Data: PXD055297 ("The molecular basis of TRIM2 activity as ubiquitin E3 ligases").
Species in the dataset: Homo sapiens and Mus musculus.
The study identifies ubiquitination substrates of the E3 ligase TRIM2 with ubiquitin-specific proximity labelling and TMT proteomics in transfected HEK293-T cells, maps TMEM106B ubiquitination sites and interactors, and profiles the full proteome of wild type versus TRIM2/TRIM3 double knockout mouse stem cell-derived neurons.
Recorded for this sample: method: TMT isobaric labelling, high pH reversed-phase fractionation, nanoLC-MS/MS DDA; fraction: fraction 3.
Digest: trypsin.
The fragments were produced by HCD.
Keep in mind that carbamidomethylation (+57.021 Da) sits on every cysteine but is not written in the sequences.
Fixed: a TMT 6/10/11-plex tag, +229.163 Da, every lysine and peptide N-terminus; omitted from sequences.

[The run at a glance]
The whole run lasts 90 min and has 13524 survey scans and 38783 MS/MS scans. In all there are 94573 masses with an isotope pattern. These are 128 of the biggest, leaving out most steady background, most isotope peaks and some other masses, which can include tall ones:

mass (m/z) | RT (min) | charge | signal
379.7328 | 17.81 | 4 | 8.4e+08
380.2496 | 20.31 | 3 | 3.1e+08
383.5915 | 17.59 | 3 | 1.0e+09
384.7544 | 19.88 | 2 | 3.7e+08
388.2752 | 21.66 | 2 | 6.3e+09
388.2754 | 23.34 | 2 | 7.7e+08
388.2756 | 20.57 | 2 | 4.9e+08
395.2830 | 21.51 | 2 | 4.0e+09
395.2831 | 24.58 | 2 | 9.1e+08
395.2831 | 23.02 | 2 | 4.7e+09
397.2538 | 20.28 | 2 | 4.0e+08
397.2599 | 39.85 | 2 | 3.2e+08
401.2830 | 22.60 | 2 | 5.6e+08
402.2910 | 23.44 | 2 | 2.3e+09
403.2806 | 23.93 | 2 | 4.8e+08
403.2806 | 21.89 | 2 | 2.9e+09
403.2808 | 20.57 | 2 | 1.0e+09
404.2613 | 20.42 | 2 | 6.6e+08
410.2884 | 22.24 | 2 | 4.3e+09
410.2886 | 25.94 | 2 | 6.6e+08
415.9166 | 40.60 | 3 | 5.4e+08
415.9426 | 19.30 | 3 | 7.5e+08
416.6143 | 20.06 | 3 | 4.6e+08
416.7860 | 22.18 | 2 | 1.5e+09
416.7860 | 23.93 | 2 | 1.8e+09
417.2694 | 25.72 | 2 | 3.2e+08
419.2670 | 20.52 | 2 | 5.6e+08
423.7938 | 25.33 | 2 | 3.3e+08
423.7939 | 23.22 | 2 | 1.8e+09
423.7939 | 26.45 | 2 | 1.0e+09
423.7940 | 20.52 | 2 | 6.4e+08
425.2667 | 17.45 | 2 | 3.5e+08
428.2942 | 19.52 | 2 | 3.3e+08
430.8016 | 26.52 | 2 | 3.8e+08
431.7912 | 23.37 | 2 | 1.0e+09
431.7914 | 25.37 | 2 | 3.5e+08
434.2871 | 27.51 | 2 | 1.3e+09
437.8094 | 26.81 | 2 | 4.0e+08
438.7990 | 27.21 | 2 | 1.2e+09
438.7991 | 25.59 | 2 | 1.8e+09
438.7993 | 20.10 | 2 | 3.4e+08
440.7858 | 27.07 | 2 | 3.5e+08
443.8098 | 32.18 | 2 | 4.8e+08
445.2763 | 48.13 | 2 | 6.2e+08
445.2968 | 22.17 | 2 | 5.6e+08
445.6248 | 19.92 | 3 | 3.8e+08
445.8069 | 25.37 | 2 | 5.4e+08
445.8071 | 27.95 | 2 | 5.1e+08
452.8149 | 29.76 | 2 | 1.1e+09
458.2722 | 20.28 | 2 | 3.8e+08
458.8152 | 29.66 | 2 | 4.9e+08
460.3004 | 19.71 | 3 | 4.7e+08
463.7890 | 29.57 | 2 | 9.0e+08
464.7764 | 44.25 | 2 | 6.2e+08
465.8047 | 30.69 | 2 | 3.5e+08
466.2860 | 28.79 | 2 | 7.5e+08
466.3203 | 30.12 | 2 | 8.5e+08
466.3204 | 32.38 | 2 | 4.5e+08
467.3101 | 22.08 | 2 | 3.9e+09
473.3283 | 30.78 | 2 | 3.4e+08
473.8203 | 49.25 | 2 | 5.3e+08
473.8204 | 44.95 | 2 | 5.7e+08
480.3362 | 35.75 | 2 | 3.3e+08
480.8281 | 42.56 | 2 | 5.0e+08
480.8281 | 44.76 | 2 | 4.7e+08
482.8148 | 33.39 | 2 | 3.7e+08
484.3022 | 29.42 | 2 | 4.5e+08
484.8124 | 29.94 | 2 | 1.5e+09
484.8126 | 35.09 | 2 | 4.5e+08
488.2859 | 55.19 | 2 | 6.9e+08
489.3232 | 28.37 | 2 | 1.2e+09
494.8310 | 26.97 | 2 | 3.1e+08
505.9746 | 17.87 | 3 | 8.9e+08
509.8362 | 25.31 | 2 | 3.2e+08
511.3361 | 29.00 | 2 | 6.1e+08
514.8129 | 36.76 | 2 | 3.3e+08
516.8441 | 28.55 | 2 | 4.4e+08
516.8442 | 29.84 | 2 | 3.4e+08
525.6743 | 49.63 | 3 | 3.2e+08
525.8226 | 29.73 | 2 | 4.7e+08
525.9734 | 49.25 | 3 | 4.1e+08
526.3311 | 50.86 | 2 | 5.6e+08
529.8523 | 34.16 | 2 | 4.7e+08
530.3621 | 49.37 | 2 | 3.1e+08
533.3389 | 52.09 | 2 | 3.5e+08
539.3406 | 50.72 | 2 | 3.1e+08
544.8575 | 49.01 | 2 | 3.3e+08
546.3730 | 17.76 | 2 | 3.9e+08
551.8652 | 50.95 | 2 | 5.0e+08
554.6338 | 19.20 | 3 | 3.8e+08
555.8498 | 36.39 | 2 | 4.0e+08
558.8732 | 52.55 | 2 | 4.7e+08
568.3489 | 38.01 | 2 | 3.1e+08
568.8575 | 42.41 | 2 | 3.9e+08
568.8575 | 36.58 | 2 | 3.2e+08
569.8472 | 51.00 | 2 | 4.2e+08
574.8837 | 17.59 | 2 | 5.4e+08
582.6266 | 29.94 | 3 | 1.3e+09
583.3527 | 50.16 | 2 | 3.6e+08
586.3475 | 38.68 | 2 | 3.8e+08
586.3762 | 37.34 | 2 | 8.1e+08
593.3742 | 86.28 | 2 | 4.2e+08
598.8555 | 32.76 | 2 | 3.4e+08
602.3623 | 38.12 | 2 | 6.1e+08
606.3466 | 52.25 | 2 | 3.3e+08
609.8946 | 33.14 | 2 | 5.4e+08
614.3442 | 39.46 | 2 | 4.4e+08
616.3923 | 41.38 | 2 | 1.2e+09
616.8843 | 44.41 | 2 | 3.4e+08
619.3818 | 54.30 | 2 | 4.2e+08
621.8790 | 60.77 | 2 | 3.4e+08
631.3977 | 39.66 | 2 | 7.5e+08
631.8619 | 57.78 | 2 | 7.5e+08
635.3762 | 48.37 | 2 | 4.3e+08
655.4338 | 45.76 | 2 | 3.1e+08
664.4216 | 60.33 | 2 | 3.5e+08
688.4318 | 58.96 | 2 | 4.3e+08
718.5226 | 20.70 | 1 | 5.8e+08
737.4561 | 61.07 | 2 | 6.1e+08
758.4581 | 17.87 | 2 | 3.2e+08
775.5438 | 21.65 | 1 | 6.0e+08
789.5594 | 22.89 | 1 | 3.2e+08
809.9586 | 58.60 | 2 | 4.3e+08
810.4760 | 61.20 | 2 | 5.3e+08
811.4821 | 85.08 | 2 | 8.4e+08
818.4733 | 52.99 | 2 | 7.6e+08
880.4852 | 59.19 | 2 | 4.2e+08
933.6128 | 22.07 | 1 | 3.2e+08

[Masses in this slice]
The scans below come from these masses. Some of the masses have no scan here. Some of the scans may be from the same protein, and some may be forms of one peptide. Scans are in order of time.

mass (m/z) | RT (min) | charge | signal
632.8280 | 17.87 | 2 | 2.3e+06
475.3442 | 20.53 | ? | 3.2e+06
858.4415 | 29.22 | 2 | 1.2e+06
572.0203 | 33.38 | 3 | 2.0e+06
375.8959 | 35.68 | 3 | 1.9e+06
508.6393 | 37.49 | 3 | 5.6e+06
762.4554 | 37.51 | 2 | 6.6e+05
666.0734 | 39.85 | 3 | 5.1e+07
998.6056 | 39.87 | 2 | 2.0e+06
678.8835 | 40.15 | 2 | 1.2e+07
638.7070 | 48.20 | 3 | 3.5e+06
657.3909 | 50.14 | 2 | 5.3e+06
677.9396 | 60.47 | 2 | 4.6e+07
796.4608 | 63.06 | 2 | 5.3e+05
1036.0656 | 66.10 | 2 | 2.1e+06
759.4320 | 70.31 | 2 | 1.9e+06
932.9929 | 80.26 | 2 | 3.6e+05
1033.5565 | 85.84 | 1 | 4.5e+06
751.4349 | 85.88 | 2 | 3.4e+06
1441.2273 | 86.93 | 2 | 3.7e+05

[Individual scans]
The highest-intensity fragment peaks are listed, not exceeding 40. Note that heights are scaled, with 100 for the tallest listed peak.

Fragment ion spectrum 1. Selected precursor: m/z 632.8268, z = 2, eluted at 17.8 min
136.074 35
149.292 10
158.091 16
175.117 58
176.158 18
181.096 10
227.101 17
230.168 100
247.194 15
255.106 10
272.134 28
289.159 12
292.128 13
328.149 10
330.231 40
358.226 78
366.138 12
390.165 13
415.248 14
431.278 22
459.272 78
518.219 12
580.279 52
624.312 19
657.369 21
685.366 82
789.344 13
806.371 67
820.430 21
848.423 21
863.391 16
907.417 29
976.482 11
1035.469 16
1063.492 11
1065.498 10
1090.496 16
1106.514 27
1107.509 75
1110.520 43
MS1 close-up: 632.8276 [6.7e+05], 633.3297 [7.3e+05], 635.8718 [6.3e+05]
Annotated peaks: 136.074 -> Imm-Y, 158.091 -> y1-NH3, 175.117 -> y1, 227.101 -> int(PE), 230.168 -> intact tag, 272.134 -> y2-NH3, 289.159 -> y2, 292.128 -> int(YQ), 328.149 -> int(TPE), 330.231 -> a1, 358.226 -> b1, 390.165 -> int(PEY), 431.278 -> a2, 459.272 -> b2, 518.219 -> int(PEYQ), 580.279 -> y4, 624.312 -> p-NH3++, 657.369 -> a4, 685.366 -> b4, 789.344 -> y6-NH3, 806.371 -> y6, 820.430 -> a5, 848.423 -> b5, 907.417 -> y7, 976.482 -> b6
Top candidate: QTPEYQNR
Estimated probability: 99%
Lower-ranked matches: -

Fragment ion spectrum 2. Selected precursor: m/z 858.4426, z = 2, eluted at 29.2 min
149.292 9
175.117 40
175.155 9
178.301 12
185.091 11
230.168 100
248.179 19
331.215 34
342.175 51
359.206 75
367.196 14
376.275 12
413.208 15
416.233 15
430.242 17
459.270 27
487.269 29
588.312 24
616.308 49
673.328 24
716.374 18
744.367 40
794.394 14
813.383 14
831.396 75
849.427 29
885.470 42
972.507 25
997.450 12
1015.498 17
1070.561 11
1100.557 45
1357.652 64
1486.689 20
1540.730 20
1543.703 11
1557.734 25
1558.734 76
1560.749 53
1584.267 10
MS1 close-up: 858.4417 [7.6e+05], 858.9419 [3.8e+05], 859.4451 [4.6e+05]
Annotated peaks: 175.117 -> y1, 185.091 -> int(SP), 230.168 -> intact tag, 331.215 -> a1, 342.175 -> y3-NH3, 359.206 -> b1, 413.208 -> y4-NH3, 416.233 -> b2, 430.242 -> y4, 459.270 -> a3, 487.269 -> b3, 588.312 -> y6, 616.308 -> b4, 673.328 -> b5, 716.374 -> a6, 744.367 -> b6, 813.383 -> b7-H2O, 831.396 -> b7, 849.427 -> p-H2O++, 885.470 -> y9, 972.507 -> y10, 997.450 -> b9-H2O, 1015.498 -> b9, 1100.557 -> y12, 1357.652 -> y15
Top candidate: EGAEGASPSLSAAPSR
Estimated probability: 99%
Lower-ranked matches: -

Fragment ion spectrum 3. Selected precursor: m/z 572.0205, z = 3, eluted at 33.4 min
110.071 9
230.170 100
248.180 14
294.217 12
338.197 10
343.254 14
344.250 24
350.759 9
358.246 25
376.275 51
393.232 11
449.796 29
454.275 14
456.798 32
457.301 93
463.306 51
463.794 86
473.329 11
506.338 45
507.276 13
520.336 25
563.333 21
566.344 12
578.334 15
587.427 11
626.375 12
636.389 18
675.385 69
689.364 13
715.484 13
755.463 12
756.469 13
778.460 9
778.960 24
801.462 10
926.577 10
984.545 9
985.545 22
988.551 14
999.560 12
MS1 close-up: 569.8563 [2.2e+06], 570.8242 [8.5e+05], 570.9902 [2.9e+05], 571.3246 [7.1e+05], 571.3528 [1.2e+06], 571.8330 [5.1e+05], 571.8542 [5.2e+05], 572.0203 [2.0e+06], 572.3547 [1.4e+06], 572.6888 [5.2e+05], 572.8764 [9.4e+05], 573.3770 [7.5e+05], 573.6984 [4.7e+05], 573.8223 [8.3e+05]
Annotated peaks: 230.170 -> intact tag, 294.217 -> b1++, 338.197 -> y4++, 358.246 -> b2++, 376.275 -> y1, 463.306 -> y2, 463.794 -> b4++, 520.336 -> b5++, 566.344 -> p-NH3+++, 578.334 -> y3, 587.427 -> b1, 626.375 -> b7++, 675.385 -> y4, 715.484 -> b2, 926.577 -> b4, 999.560 -> y7
Top candidate: KQPNLPDSK
Estimated probability: 99%
Lower-ranked matches: -

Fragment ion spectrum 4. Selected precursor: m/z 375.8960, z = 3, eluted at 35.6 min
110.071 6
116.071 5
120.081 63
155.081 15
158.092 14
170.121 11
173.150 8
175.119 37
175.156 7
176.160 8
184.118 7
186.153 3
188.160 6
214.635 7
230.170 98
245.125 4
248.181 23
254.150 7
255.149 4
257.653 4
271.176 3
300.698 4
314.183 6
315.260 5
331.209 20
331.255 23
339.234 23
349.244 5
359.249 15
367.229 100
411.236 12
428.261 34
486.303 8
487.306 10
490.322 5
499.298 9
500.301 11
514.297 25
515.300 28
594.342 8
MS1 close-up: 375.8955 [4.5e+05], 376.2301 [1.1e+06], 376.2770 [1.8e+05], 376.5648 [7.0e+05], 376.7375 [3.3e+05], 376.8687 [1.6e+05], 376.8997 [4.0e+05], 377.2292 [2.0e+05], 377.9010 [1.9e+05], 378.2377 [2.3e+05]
Annotated peaks: 110.071 -> Imm-H, 120.081 -> Imm-F, 155.081 -> int(PG), 158.092 -> y1-NH3, 175.119 -> y1, 184.118 -> b1++, 214.635 -> y4++, 230.170 -> intact tag, 254.150 -> int(PGV), 257.653 -> b2++, 314.183 -> y3-NH3, 331.209 -> y3, 339.234 -> a1, 367.229 -> b1, 411.236 -> y4-NH3, 428.261 -> y4, 486.303 -> a2, 499.298 -> y5, 514.297 -> b2
Top candidate: HFLAPGVR
Estimated probability: 99%
Lower-ranked matches: -

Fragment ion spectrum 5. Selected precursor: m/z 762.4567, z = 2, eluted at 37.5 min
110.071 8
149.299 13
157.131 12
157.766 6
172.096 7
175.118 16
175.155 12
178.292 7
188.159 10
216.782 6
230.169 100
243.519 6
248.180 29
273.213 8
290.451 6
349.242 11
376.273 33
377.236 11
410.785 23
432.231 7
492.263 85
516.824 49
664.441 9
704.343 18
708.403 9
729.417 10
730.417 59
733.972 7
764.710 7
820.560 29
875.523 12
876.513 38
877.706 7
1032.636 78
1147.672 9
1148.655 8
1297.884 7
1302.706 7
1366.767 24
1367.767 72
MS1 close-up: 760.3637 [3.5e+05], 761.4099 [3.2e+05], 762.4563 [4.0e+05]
Annotated peaks: 230.169 -> intact tag, 349.242 -> a1, 376.273 -> y1, 377.236 -> b1, 492.263 -> b2, 516.824 -> y5++, 704.343 -> b4, 820.560 -> y3, 1032.636 -> y5, 1147.672 -> y6
Top candidate: FDPDSKK
Estimated probability: 85%
Lower-ranked matches: anything else (15%)

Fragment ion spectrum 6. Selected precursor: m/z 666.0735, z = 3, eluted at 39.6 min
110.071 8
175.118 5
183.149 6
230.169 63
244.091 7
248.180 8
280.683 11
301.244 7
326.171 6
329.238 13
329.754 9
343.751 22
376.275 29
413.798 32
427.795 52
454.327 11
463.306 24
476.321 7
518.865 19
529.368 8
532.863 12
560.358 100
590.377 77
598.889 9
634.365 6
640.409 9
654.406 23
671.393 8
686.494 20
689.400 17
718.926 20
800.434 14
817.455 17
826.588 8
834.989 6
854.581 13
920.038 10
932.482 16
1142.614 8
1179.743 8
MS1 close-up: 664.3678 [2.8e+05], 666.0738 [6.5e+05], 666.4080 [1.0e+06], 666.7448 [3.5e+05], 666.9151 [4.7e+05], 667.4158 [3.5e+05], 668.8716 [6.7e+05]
Annotated peaks: 230.169 -> intact tag, 244.091 -> int(DQ), 280.683 -> y3++, 301.244 -> a1, 326.171 -> int(PID), 329.238 -> b1, 343.751 -> b2++, 376.275 -> y1, 427.795 -> b4++, 463.306 -> y2, 476.321 -> b5++, 532.863 -> b6++, 560.358 -> y3, 590.377 -> b7++, 654.406 -> b8++, 671.393 -> y4-H2O, 686.494 -> b2, 689.400 -> y4, 718.926 -> b9++, 800.434 -> y5-NH3, 817.455 -> y5, 826.588 -> a4, 854.581 -> b4, 932.482 -> y6, 1142.614 -> y8, 1179.743 -> b7
Top candidate: VKPAPIDQEPSK
Estimated probability: 99%
Lower-ranked matches: -

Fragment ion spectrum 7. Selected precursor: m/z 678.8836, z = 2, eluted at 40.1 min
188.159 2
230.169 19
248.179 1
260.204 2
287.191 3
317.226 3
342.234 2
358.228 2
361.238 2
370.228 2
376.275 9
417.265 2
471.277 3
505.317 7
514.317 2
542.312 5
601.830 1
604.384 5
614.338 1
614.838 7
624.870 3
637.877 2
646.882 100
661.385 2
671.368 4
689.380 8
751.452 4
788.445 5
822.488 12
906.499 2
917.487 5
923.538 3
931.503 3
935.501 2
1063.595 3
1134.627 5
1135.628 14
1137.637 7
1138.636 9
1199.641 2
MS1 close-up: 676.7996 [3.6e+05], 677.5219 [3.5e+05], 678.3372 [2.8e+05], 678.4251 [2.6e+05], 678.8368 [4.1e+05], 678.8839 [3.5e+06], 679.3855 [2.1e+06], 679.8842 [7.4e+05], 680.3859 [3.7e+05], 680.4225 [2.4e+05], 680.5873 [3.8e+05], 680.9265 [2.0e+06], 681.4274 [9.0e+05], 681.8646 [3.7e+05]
Annotated peaks: 230.169 -> intact tag, 287.191 -> b1, 370.228 -> b2-CH4SO, 376.275 -> y1, 471.277 -> b3-CH4SO, 505.317 -> y2, 542.312 -> b4-CH4SO, 604.384 -> y3, 646.882 -> p-CH4SO++, 689.380 -> b5-CH4SO, 751.452 -> y4, 788.445 -> b6-CH4SO, 822.488 -> y5, 917.487 -> b7-CH4SO, 923.538 -> y6
Top candidate: GM[Oxidation]TAFVEK
Estimated probability: 99%
Lower-ranked matches: -

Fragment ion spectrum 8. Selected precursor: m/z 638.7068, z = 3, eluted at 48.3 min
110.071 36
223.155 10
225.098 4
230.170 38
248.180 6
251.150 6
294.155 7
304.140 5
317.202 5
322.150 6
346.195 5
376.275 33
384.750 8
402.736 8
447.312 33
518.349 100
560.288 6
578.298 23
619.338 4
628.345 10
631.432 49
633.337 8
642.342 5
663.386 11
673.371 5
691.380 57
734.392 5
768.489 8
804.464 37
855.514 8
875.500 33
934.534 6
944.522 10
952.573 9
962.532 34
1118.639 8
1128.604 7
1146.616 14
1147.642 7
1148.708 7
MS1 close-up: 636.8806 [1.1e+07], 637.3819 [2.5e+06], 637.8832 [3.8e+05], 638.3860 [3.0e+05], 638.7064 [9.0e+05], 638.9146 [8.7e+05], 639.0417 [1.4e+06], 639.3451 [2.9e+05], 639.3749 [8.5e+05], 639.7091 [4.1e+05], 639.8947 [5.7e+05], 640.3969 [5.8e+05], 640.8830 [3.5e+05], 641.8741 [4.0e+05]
Annotated peaks: 110.071 -> Imm-H, 223.155 -> int(HI-CO), 225.098 -> int(SH), 230.170 -> intact tag, 251.150 -> int(HI), 304.140 -> int(PSH-H2O), 317.202 -> b1, 322.150 -> int(PSH), 376.275 -> y1, 384.750 -> y5++, 447.312 -> y2, 518.349 -> y3, 560.288 -> b4-H2O, 578.298 -> b4, 631.432 -> y4, 633.337 -> b11-H2O++, 642.342 -> b11++, 663.386 -> a5, 673.371 -> b5-H2O, 691.380 -> b5, 768.489 -> y5, 804.464 -> b6, 855.514 -> y6, 875.500 -> b7, 934.534 -> a8, 944.522 -> b8-H2O, 952.573 -> y7, 962.532 -> b8, 1128.604 -> b10-H2O, 1146.616 -> b10
Top candidate: SSSSLLASPSHIAAK
Estimated probability: 99%
Lower-ranked matches: -

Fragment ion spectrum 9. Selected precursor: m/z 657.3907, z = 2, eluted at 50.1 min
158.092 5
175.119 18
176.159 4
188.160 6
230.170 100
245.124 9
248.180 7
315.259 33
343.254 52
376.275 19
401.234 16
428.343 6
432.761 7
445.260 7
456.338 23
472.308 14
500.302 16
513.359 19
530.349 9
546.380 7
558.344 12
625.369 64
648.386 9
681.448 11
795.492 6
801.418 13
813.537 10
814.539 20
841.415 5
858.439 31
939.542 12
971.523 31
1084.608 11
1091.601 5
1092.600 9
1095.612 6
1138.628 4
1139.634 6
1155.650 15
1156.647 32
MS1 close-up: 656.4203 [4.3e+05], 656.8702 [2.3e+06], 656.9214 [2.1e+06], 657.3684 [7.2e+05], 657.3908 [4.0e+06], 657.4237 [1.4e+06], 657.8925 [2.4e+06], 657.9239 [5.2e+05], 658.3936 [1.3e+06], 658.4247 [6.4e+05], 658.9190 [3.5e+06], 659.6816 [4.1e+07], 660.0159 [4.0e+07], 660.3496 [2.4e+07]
Annotated peaks: 158.092 -> y1-NH3, 175.119 -> y1, 230.170 -> intact tag, 245.124 -> y2-NH3, 315.259 -> a1, 343.254 -> b1, 428.343 -> a2, 456.338 -> b2, 513.359 -> b3, 648.386 -> p-H2O++, 681.448 -> b5, 795.492 -> b6, 801.418 -> y8, 841.415 -> y9-NH3, 858.439 -> y9, 939.542 -> b8, 971.523 -> y10
Top candidate: LLGPANSGLSR
Estimated probability: 99%
Lower-ranked matches: -

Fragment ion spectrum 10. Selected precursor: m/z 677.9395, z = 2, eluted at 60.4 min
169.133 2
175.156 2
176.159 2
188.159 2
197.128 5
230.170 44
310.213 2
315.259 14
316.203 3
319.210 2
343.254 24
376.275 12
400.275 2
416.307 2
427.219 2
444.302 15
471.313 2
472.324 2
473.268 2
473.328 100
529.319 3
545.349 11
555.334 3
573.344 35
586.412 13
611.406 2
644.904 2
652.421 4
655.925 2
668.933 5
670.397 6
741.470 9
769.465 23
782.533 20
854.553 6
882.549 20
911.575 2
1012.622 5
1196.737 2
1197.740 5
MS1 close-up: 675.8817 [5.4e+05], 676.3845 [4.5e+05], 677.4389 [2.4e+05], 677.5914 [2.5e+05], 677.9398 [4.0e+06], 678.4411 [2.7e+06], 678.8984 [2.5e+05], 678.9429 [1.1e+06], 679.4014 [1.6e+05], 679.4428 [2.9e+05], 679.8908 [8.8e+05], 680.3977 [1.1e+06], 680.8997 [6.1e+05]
Annotated peaks: 169.133 -> int(PV-CO), 197.128 -> int(PV), 230.170 -> intact tag, 310.213 -> int(PVI), 315.259 -> a1, 343.254 -> b1, 376.275 -> y1, 416.307 -> a2, 427.219 -> int(TEPV), 444.302 -> b2, 473.328 -> y2, 545.349 -> a3, 555.334 -> b3-H2O, 573.344 -> b3, 586.412 -> y3, 668.933 -> p-H2O++, 670.397 -> b4, 741.470 -> a5, 769.465 -> b5, 782.533 -> y5, 854.553 -> a6, 882.549 -> b6, 911.575 -> y6, 1012.622 -> y7
Top candidate: LTEPVIPK
Estimated probability: 99%
Lower-ranked matches: -

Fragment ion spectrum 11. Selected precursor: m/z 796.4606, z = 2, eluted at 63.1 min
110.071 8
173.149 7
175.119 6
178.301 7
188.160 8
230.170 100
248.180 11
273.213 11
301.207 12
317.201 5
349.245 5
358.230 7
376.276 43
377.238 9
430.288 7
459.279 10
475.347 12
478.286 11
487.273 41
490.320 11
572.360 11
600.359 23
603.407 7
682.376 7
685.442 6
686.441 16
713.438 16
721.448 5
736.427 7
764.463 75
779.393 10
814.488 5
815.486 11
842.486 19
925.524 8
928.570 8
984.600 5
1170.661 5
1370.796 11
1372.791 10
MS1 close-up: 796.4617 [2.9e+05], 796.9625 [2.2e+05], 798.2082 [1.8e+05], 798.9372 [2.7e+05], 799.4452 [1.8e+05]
Annotated peaks: 230.170 -> intact tag, 273.213 -> a1, 301.207 -> b1, 358.230 -> b2, 376.276 -> y1, 459.279 -> a3, 487.273 -> b3, 490.320 -> y2, 572.360 -> a4, 600.359 -> b4, 603.407 -> y3, 685.442 -> a5, 686.441 -> y4-CH4SO, 713.438 -> b5, 764.463 -> p-CH4SO++, 814.488 -> a6, 815.486 -> y5-CH4SO, 842.486 -> b6, 925.524 -> b7-CH4SO, 928.570 -> y6-CH4SO
Top candidate: AGEIIEM[Oxidation]INK
Estimated probability: 99%
Lower-ranked matches: -

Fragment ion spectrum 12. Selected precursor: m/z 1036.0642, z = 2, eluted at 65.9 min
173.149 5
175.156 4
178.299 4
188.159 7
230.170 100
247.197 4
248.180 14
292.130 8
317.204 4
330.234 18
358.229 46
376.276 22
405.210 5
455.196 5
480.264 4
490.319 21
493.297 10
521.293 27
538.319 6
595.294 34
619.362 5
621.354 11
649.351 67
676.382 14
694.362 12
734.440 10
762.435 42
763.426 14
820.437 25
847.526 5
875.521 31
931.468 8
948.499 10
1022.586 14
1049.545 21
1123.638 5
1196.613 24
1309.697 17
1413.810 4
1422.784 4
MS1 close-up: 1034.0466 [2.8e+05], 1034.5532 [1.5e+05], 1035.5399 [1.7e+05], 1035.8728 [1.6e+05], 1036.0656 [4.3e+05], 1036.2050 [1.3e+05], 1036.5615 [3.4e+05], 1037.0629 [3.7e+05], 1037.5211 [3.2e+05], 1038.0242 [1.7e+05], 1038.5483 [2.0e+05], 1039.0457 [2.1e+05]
Annotated peaks: 230.170 -> intact tag, 292.130 -> int(YQ), 330.234 -> a1, 358.229 -> b1, 376.276 -> y1, 490.319 -> y2, 493.297 -> a2, 521.293 -> b2, 619.362 -> y3, 621.354 -> a3, 649.351 -> b3, 676.382 -> y4, 734.440 -> a4, 762.435 -> b4, 820.437 -> y6, 847.526 -> a5, 875.521 -> b5, 931.468 -> y7-NH3, 948.499 -> y7, 1022.586 -> b6, 1049.545 -> y8, 1123.638 -> b7, 1196.613 -> y9, 1309.697 -> y10, 1422.784 -> y11
Top candidate: QYQLLFTQGSGENK
Estimated probability: 99%
Lower-ranked matches: -

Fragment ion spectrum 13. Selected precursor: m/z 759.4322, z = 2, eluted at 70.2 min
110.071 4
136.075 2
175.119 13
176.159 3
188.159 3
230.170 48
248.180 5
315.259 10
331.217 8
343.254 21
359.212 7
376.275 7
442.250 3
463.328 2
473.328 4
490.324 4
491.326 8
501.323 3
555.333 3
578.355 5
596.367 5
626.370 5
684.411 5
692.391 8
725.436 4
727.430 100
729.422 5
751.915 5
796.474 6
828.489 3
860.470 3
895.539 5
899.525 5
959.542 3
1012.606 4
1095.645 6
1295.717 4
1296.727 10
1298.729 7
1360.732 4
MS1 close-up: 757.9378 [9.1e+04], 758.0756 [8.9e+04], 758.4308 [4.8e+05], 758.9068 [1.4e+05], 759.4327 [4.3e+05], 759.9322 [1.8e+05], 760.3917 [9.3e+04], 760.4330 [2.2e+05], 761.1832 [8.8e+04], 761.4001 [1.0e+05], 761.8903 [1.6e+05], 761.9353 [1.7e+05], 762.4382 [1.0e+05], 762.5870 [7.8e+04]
Annotated peaks: 175.119 -> y1, 230.170 -> intact tag, 331.217 -> a1, 359.212 -> b1, 442.250 -> b2-CH4SO, 555.333 -> b3-CH4SO, 626.370 -> b4-CH4SO, 725.436 -> b5-CH4SO, 727.430 -> p-CH4SO++, 729.422 -> y7, 796.474 -> b6-CH4SO, 828.489 -> y8, 860.470 -> b6, 895.539 -> b7-CH4SO, 899.525 -> y9, 959.542 -> b7, 1012.606 -> y10, 1095.645 -> y11-CH4SO
Top candidate: EM[Oxidation]LAVAVLAAER
Estimated probability: 90%
Lower-ranked matches: -

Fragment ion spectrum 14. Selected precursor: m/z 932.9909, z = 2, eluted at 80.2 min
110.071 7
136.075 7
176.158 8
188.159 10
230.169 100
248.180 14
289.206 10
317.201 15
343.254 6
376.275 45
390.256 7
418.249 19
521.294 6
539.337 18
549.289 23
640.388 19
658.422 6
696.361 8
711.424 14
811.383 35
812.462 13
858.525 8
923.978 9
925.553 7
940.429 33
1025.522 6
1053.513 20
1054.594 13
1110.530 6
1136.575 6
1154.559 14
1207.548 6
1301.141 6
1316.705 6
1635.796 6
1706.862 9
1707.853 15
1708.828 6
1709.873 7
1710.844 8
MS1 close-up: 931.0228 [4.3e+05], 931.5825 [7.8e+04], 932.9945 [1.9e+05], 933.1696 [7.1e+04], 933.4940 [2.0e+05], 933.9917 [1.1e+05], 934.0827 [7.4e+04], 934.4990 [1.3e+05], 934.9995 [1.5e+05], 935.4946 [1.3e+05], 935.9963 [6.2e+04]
Annotated peaks: 136.075 -> Imm-Y, 230.169 -> intact tag, 289.206 -> a1, 317.201 -> b1, 376.275 -> y1, 390.256 -> a2, 418.249 -> b2, 521.294 -> a3, 539.337 -> y2, 549.289 -> b3, 640.388 -> y3, 696.361 -> b4, 711.424 -> y4, 811.383 -> b5, 812.462 -> y5, 923.978 -> p-H2O++, 925.553 -> y6, 940.429 -> b6, 1025.522 -> a7, 1053.513 -> b7, 1054.594 -> y7, 1154.559 -> b8
Top candidate: STMFDELTATYK
Estimated probability: 99%
Lower-ranked matches: -

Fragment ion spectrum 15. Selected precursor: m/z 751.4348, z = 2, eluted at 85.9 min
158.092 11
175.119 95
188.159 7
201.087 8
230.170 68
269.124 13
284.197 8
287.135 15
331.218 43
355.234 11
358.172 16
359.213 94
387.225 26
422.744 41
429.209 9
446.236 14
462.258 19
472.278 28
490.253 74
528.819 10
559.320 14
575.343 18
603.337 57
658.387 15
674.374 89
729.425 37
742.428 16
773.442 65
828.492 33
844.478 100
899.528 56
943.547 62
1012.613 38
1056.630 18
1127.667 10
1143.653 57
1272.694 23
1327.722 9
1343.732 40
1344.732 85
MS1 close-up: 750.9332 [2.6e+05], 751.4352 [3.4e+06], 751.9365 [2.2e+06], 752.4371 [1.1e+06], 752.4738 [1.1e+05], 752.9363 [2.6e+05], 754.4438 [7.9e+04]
Compared with scan 13, this peptide measures about 15.99 Da lighter. Recurring here: scan 13's b1, y1, y7, y8, y9 and y10. Shifted by that mass: that scan's b6 to 844.478, b7 to 943.547.
Annotated peaks: 158.092 -> y1-NH3, 175.119 -> y1, 201.087 -> int(AE), 230.170 -> intact tag, 284.197 -> int(LAV), 287.135 -> y2-NH3, 331.218 -> a1, 355.234 -> int(LAVA), 358.172 -> y3-NH3, 359.213 -> b1, 429.209 -> y4-NH3, 446.236 -> y4, 462.258 -> a2, 490.253 -> b2, 559.320 -> y5, 575.343 -> a3, 603.337 -> b3, 658.387 -> y6, 674.374 -> b4, 729.425 -> y7, 742.428 -> p-H2O++, 773.442 -> b5, 828.492 -> y8, 844.478 -> b6, 899.528 -> y9, 943.547 -> b7, 1012.613 -> y10, 1056.630 -> b8, 1127.667 -> b9, 1143.653 -> y11
Top candidate: EMLAVAVLAAER
Estimated probability: 99%
Lower-ranked matches: -

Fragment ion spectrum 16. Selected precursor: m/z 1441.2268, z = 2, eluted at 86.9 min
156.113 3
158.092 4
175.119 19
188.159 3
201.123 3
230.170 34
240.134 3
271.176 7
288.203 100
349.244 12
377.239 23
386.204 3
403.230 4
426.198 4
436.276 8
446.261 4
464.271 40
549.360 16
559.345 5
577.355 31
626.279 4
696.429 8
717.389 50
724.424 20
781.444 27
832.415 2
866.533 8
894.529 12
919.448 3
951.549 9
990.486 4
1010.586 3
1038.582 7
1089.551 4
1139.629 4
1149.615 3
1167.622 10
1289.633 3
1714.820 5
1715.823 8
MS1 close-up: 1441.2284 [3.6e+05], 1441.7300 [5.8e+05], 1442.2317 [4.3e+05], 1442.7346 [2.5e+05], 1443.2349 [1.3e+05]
Annotated peaks: 158.092 -> y1-NH3, 175.119 -> y1, 201.123 -> int(SL), 230.170 -> intact tag, 240.134 -> int(PAA), 271.176 -> y2-NH3, 288.203 -> y2, 349.244 -> a1, 377.239 -> b1, 386.204 -> y3-NH3, 403.230 -> y3, 426.198 -> int(PAAGE), 436.276 -> a2, 446.261 -> b2-H2O, 464.271 -> b2, 549.360 -> a3, 559.345 -> b3-H2O, 577.355 -> b3, 696.429 -> a4, 717.389 -> y7, 724.424 -> b4, 781.444 -> b5, 832.415 -> y8, 866.533 -> a6, 894.529 -> b6, 919.448 -> y9, 951.549 -> b7, 990.486 -> y10, 1010.586 -> a8, 1038.582 -> b8, 1089.551 -> y11, 1139.629 -> a9, 1149.615 -> b9-H2O, 1167.622 -> b9, 1289.633 -> y13, 1714.820 -> y18, 1715.823 -> y18 iso1
Top candidate: FSLFGLGSEPAAGEAEVASDGGTVDLR
Estimated probability: 99%
Lower-ranked matches: -

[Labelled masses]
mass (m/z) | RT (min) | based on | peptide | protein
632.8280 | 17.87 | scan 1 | QTPEYQNR | Acp2
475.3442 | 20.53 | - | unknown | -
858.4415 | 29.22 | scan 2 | EGAEGASPSLSAAPSR | Afg2a
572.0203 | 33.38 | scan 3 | KQPNLPDSK | Afg2a
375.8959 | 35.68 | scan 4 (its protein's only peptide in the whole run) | HFLAPGVR | Acot2 (or a close relative) (rests on one peptide)
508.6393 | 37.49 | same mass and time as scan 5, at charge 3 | FDPDSKK | Lnpk
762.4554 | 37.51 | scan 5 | FDPDSKK | Lnpk
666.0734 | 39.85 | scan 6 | VKPAPIDQEPSK | Sars1
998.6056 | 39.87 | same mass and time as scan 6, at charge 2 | VKPAPIDQEPSK | Sars1
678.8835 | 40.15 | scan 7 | GM[Oxidation]TAFVEK | Echs1
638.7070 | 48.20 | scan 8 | SSSSLLASPSHIAAK | Esyt2
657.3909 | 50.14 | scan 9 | LLGPANSGLSR | Nme7
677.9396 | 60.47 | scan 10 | LTEPVIPK | Acp2
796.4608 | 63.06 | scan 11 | AGEIIEM[Oxidation]INK | Nme7
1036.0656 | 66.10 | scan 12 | QYQLLFTQGSGENK | Hm13
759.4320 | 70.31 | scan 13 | EM[Oxidation]LAVAVLAAER | Bpnt2
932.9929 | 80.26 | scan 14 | STMFDELTATYK | Ppp2r5e
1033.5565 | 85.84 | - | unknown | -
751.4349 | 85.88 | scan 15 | EMLAVAVLAAER | Bpnt2
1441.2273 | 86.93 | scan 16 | FSLFGLGSEPAAGEAEVASDGGTVDLR | Bpnt2

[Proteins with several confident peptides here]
- Scans 1 and 10: 2 peptides of Lysosomal acid phosphatase (Acp2, P24638). These scans cover residues 171-178 and 357-364 of its 423 residues.
- Scans 2 and 3: 2 peptides of ATPase family gene 2 protein homolog A (Afg2a, Q3UMC0). These scans cover residues 12-27 and 582-590 of its 893 residues.
- Scans 9 and 11: 2 peptides of Nucleoside diphosphate kinase homolog 7 (Nme7, Q9QXL8). These scans cover residues 125-134 and 194-204 of its 395 residues.
- Scans 13, 15 and 16: 2 peptides of Golgi-resident adenosine 3',5'-bisphosphate 3'-phosphatase (Bpnt2, Q80V26). These scans cover residues 36-74 of its 356 residues.